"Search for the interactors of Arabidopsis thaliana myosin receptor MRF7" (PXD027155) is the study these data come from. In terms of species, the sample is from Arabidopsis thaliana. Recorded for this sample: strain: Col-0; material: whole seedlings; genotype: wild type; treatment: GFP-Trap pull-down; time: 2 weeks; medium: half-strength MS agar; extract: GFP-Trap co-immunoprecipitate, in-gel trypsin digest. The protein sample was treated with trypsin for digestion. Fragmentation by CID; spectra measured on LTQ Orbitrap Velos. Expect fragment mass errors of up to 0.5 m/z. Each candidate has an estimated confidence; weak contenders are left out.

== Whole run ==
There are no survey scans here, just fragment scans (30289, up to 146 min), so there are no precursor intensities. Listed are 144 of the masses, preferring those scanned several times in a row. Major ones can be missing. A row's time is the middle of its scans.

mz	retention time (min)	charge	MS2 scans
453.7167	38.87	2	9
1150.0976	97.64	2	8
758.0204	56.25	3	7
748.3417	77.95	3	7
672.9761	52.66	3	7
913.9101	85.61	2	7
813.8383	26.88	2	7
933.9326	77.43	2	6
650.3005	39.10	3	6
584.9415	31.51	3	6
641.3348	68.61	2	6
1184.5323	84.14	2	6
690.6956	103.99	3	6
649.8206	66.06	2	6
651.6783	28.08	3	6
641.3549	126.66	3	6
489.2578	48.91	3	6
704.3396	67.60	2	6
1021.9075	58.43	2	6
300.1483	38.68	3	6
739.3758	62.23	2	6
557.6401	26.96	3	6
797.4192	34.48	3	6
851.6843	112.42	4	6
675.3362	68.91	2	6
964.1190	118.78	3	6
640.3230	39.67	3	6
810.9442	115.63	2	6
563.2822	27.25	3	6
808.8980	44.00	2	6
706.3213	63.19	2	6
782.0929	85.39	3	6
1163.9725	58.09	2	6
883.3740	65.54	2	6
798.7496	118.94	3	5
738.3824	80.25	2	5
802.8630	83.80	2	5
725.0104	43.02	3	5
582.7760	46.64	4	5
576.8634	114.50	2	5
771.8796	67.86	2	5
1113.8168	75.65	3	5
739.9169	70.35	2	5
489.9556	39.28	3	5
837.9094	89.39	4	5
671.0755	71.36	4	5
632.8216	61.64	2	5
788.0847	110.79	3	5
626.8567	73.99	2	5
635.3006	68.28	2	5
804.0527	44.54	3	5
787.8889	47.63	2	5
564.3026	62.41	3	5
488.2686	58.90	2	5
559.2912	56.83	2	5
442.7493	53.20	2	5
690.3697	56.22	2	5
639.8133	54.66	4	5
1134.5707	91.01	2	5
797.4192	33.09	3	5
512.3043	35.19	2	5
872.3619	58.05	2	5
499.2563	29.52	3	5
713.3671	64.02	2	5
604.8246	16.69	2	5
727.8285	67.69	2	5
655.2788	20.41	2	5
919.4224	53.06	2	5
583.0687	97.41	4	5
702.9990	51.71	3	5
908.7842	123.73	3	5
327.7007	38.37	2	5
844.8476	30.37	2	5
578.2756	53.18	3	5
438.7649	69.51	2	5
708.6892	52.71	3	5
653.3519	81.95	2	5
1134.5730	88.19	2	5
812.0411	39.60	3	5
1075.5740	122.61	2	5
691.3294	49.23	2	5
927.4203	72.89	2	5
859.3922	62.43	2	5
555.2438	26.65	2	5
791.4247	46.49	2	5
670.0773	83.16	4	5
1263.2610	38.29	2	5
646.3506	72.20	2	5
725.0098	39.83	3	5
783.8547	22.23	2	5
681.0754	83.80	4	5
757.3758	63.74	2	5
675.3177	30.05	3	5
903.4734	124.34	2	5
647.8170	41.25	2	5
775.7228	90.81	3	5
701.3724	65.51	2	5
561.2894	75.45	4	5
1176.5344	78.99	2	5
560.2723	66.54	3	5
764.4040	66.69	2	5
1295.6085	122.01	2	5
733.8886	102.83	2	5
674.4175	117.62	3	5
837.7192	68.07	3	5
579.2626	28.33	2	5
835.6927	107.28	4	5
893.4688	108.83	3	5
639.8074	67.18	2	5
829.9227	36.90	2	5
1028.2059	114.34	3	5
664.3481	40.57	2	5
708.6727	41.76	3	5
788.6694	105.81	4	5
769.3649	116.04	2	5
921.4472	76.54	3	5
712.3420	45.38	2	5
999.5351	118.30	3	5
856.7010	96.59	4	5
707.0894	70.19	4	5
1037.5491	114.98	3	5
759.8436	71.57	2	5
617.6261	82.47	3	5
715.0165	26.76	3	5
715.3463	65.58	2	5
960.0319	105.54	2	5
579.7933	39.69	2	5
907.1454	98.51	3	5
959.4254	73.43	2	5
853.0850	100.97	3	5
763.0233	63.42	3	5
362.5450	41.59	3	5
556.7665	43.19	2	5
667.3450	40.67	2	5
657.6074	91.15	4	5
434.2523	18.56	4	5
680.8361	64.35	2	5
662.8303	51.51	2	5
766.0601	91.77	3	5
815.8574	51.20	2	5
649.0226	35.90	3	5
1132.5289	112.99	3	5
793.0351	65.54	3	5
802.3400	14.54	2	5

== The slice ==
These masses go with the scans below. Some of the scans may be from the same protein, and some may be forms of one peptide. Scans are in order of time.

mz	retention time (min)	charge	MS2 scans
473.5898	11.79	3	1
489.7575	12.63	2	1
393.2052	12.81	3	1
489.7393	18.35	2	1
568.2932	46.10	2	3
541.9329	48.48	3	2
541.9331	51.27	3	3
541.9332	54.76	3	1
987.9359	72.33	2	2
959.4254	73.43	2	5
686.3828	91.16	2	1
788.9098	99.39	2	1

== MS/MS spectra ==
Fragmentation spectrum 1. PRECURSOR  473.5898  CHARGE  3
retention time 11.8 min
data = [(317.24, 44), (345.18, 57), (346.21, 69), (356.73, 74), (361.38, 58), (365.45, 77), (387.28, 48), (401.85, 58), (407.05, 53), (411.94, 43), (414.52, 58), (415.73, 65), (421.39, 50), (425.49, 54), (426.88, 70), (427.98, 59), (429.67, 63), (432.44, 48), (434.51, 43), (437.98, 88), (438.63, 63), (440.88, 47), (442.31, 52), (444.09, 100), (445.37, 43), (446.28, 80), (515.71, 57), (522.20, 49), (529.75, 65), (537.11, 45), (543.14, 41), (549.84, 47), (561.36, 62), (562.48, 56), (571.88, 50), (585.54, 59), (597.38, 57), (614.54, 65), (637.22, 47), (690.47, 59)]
Best match: KREEADETVITK
Certainty: very likely
Other candidates: none
From: Alpha/beta-Hydrolases superfamily protein (C7A10.830, O23227)
Ion assignments:
365.45	b6 2+
614.54	b5
561.36	y5
690.47	y6
361.38	y3
637.22	b11 2+

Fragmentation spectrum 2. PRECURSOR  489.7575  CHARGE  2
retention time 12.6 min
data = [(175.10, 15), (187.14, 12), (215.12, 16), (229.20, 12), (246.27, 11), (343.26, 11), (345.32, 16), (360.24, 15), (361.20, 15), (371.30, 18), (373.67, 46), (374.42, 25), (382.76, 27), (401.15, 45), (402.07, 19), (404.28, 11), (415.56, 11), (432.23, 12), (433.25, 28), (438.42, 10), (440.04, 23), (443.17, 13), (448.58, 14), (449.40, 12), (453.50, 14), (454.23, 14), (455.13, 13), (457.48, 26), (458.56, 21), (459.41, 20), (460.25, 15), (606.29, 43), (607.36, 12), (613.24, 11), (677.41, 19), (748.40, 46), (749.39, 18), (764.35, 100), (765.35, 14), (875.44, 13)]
Best match: LTSANM(+15.99)VAR
Certainty: near certain
Other candidates: none
From: RNA helicase (AXX17_At4g38160, A0A178US90)
Ion assignments:
764.35	y7
373.67	y7-H2O 2+
606.29	y5
433.25	y8 2+
382.76	y7 2+
677.41	y6
345.32	y3
215.12	b2
175.10	y1
765.35	y7 isotope
187.14	a2
607.36	y5 isotope
246.27	y2

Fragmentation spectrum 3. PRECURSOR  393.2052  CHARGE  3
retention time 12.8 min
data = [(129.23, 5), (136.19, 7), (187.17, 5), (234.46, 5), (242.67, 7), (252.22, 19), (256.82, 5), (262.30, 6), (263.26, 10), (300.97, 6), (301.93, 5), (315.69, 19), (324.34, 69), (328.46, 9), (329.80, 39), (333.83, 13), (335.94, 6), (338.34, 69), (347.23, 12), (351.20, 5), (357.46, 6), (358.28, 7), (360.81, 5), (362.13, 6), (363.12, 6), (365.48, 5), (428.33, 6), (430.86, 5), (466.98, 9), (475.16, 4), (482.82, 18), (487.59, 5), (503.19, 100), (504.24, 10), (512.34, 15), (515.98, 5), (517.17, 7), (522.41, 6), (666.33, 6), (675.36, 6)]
Best match: KQTGPYAGEAR
Certainty: very likely
Other candidates: none
From: Protein THALLO (THAL, Q8L3P4)
Ion assignments:
503.19	y5
338.34	b6 2+
252.22	y5 2+
512.34	b5
333.83	y6 2+
504.24	y5 isotope
466.98	b9 2+
358.28	b3
136.19	Imm-Y
675.36	b6
666.33	y6
256.82	b5 2+

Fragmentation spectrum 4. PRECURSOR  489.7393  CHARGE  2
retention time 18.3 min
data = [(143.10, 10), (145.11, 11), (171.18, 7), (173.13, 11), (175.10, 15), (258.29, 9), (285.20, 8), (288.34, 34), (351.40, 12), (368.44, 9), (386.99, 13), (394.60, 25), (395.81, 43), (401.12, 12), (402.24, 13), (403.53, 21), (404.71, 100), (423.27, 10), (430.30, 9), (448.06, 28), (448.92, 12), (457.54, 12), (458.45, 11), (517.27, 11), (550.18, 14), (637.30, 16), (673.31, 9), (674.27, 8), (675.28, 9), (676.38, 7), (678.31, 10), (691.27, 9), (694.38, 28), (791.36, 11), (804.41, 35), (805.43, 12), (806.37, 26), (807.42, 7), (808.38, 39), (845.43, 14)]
Best match: GINGSM(+15.99)DLR
Certainty: near certain
Other candidates: none
From: Photosystem II 10 kDa polypeptide, chloroplastic (PSBR, P27202)
Ion assignments:
404.71	y7 2+
395.81	y7-H2O 2+
808.38	y7
804.41	b8
288.34	y2
694.38	y6
637.30	y5
175.10	y1
550.18	y4
805.43	b8 isotope
791.36	y7-NH3
143.10	a2
691.27	b7
673.31	b7-H2O
285.20	b3
171.18	b2

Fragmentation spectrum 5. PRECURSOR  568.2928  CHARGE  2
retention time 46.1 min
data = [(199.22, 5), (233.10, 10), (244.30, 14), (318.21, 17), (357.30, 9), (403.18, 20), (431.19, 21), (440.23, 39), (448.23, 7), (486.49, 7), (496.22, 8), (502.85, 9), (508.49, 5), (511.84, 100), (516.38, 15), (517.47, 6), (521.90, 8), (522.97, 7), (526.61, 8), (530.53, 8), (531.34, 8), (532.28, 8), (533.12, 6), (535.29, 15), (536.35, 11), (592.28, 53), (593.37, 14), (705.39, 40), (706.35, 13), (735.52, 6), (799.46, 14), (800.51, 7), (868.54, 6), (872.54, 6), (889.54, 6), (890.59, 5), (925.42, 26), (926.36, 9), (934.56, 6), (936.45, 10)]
Best match: LPGYIGSGTDR
Certainty: near certain
Other candidates: none
From: RNA helicase (AXX17_At4g38160, A0A178US90)
Ion assignments:
511.84	y10 2+
592.28	y6
705.39	y7
925.42	y9
431.19	b4
403.18	a4
535.29	y5
593.37	y6 isotope
706.35	y7 isotope
926.36	y9 isotope
502.85	y10-H2O 2+
448.23	y4
868.54	y8

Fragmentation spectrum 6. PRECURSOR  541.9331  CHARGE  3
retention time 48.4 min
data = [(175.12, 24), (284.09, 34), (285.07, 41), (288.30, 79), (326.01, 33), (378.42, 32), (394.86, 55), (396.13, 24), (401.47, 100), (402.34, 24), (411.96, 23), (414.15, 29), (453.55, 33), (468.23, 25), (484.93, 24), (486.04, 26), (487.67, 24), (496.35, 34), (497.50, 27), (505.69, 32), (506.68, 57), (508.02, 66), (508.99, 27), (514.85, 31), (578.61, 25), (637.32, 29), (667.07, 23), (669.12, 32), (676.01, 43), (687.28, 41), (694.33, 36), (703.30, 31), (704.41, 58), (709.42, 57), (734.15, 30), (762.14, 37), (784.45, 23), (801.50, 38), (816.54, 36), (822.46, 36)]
Best match: TD(+57.02)KPFGINGSM(+15.99)DLR
Certainty: long shot
Other candidates: (+57.02)-TDKPFGINGSM(+15.99)DLR - long shot
From: Photosystem II 10 kDa polypeptide, chloroplastic (PSBR, P27202), if the peptide is right
Ion assignments under the best match:
288.30	y2
676.01	y12 2+
762.14	y13 2+
694.33	y6
816.54	b7
669.12	b12 2+
703.30	b6
637.32	y5
175.12	y1
667.07	y12-H2O 2+

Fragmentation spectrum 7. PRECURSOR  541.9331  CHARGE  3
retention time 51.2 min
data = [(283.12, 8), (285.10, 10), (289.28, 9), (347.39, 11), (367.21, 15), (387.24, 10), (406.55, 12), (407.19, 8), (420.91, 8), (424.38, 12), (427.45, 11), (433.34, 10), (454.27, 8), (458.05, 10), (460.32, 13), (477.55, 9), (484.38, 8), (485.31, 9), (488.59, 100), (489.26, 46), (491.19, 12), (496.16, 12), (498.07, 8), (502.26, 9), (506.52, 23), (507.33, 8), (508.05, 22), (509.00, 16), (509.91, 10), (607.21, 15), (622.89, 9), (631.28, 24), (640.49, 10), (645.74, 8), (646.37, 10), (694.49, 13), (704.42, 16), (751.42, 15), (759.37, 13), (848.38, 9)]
Best match: TDKPFGINGSM(+15.99)D(+57.02)LR
Certainty: likely
Other candidates: none
From: Photosystem II 10 kDa polypeptide, chloroplastic (PSBR, P27202), if the peptide is right
Ion assignments:
489.26	y8 2+
704.42	y12 2+
751.42	y6
607.21	y4
759.37	b7
460.32	y3
694.49	y5
646.37	b6
433.34	y7 2+
640.49	y11 2+

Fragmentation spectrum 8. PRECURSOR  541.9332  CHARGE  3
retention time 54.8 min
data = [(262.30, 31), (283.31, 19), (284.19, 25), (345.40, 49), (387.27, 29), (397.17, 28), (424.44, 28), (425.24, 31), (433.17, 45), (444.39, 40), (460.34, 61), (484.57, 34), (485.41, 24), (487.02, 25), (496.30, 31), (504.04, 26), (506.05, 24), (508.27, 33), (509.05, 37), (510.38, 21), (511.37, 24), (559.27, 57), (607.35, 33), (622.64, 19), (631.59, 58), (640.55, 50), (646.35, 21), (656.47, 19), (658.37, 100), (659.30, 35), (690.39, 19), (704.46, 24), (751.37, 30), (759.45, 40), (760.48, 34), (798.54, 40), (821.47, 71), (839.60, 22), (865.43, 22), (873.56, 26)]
Best match: TDKPFGINGSM(+15.99)D(+57.02)LR
Certainty: likely
Other candidates: none
From: Photosystem II 10 kDa polypeptide, chloroplastic (PSBR, P27202), if the peptide is right
Ion assignments:
460.34	y3
640.55	y11 2+
433.17	y7 2+
759.45	b7
508.27	y13 3+
607.35	y4
751.37	y6
873.56	b8
704.46	y12 2+
865.43	y7
646.35	b6

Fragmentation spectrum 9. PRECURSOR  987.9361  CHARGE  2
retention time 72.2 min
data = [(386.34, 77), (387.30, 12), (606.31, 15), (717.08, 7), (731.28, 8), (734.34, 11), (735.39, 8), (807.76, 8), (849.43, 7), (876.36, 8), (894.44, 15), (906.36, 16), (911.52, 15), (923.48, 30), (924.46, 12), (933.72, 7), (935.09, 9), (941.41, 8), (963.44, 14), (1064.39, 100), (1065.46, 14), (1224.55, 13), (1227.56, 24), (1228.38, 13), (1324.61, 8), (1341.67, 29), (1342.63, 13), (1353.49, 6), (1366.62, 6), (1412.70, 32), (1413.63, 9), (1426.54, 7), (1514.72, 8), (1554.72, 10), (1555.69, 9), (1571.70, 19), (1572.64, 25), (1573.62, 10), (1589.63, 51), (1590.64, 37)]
Best match: TAENFANYTGD(+57.02)QGYPGGR
Certainty: likely
Other candidates: none
From: Chlorophyll a-b binding protein, chloroplastic (AN1_LOCUS1714, A0A654EA44), if the peptide is right
Ion assignments:
1064.39	y10
386.34	y4
1589.63	b14
1590.64	b14 isotope
1412.70	y13
1341.67	y12
1572.64	b14-NH3
1227.56	y11
1571.70	b14-H2O
906.36	y8
606.31	y6
894.44	b8-NH3
911.52	b8
963.44	y9
1065.46	y10 isotope
1228.38	y11 isotope
1342.63	y12 isotope
1224.55	b11-NH3
387.30	y4 isotope
734.34	y7
1573.62	b14-NH3 isotope
1413.63	y13 isotope
731.28	b7-NH3
1324.61	y12-NH3
1426.54	b13

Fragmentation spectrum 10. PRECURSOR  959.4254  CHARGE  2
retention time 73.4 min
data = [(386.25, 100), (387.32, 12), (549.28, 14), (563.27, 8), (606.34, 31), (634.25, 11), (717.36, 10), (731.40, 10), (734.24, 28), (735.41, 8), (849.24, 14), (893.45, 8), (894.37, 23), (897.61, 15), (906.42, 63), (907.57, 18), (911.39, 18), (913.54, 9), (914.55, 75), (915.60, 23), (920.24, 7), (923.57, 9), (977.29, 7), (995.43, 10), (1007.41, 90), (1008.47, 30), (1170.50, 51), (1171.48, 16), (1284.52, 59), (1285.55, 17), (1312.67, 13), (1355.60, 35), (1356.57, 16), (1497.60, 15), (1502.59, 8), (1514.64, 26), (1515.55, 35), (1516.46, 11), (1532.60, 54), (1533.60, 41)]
Best match: TAENFANYTGDQGYPGGR
Certainty: near certain
Other candidates: none
From: Chlorophyll a-b binding protein, chloroplastic (AN1_LOCUS1714, A0A654EA44)
Ion assignments:
386.25	y4
1007.41	y10
906.42	y9
1284.52	y12
1532.60	b14
1170.50	y11
1533.60	b14 isotope
1515.55	b14-NH3
1355.60	y13
606.34	y6
1008.47	y10 isotope
734.24	y7
1514.64	b14-H2O
894.37	b8-NH3
907.57	y9 isotope
911.39	b8
1285.55	y12 isotope
1171.48	y11 isotope
1356.57	y13 isotope
849.24	y8
549.28	y5
1312.67	b12
387.32	y4 isotope
1516.46	b14-NH3 isotope
634.25	b6
731.40	b7-NH3
717.36	y7-NH3
995.43	b9-NH3
893.45	b8-H2O
563.27	b5
735.41	y7 isotope
1502.59	y14

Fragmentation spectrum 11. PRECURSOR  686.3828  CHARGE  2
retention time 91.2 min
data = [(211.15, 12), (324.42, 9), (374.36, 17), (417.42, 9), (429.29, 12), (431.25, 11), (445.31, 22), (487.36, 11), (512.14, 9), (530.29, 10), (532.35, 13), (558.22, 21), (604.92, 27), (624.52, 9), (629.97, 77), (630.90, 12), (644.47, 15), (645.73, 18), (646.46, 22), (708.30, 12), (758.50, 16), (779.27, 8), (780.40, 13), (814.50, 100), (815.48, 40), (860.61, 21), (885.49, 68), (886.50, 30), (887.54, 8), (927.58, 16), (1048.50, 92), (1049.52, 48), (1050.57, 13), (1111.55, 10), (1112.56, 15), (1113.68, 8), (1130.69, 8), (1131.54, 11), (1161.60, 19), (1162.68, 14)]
Best match: LPIYAPNVDELK
Certainty: near certain
Other candidates: none
From: Farnesoic acid carboxyl-O-methyltransferase (FAMT, Q9FYC4)
Ion assignments:
814.50	y7
1048.50	y9
629.97	y11 2+
885.49	y8
1049.52	y9 isotope
815.48	y7 isotope
886.50	y8 isotope
558.22	b5
1161.60	y10
1112.56	b10
1162.68	y10 isotope
211.15	b2
487.36	b4
530.29	a5
1113.68	b10 isotope

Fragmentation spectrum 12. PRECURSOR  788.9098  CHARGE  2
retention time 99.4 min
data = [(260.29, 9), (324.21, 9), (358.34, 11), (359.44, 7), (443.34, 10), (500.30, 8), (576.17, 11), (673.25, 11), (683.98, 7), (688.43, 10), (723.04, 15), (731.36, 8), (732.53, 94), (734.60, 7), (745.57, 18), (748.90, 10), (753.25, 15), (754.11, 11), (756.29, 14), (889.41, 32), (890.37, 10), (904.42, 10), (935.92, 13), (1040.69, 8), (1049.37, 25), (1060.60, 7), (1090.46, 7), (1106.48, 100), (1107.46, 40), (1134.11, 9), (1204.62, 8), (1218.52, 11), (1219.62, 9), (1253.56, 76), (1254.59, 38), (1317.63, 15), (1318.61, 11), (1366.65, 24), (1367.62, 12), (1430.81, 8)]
Best match: LPLFGC(+57.02)TDS(+27.99)AQVLK
Certainty: very likely
Other candidates: none
From: Ribulose bisphosphate carboxylase small subunit 1A, chloroplastic (RBCS-1A, P10795) (or a close relative)
Ion assignments:
1106.48	y10
732.53	y13 2+
1253.56	y11
1107.46	y10 isotope
1254.59	y11 isotope
889.41	y8
1049.37	y9
1366.65	y12
1317.63	b12
1367.62	y12 isotope
1318.61	b12 isotope
673.25	y6
1218.52	b11
890.37	y8 isotope
443.34	a4
688.43	b6
904.42	b8
324.21	b3
260.29	y2
1219.62	b11 isotope
500.30	a5
1430.81	b13
1090.46	b10
683.98	y12 2+

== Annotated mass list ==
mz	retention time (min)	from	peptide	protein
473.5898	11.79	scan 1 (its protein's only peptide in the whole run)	KREEADETVITK	C7A10.830 (rests on one peptide)
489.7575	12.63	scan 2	LTSANM(+15.99)VAR	RNA helicase (A0A178US90)
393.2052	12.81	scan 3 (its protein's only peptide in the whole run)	KQTGPYAGEAR	THAL (rests on one peptide)
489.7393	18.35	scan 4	GINGSM(+15.99)DLR	PSBR
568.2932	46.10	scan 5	LPGYIGSGTDR	RNA helicase (A0A178US90)
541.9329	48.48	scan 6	TD(+57.02)KPFGINGSM(+15.99)DLR (only a guess)	PSBR, if the peptide is right
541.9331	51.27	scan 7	TDKPFGINGSM(+15.99)D(+57.02)LR (uncertain)	PSBR, if the peptide is right
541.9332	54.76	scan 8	TDKPFGINGSM(+15.99)D(+57.02)LR (uncertain)	PSBR, if the peptide is right
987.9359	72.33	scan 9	TAENFANYTGD(+57.02)QGYPGGR (uncertain)	Chlorophyll a-b binding protein, chloroplastic (A0A654EA44), if the peptide is right
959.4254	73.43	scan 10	TAENFANYTGDQGYPGGR	Chlorophyll a-b binding protein, chloroplastic (A0A654EA44)
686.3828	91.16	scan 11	LPIYAPNVDELK	FAMT
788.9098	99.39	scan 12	LPLFGC(+57.02)TDS(+27.99)AQVLK	RBCS-1A (or a close relative)

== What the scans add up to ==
- Scans 2 and 5: 2 peptides of RNA helicase (AXX17_At4g38160, A0A178US90). These scans cover residues 738-746 and 756-766 of its 895 residues.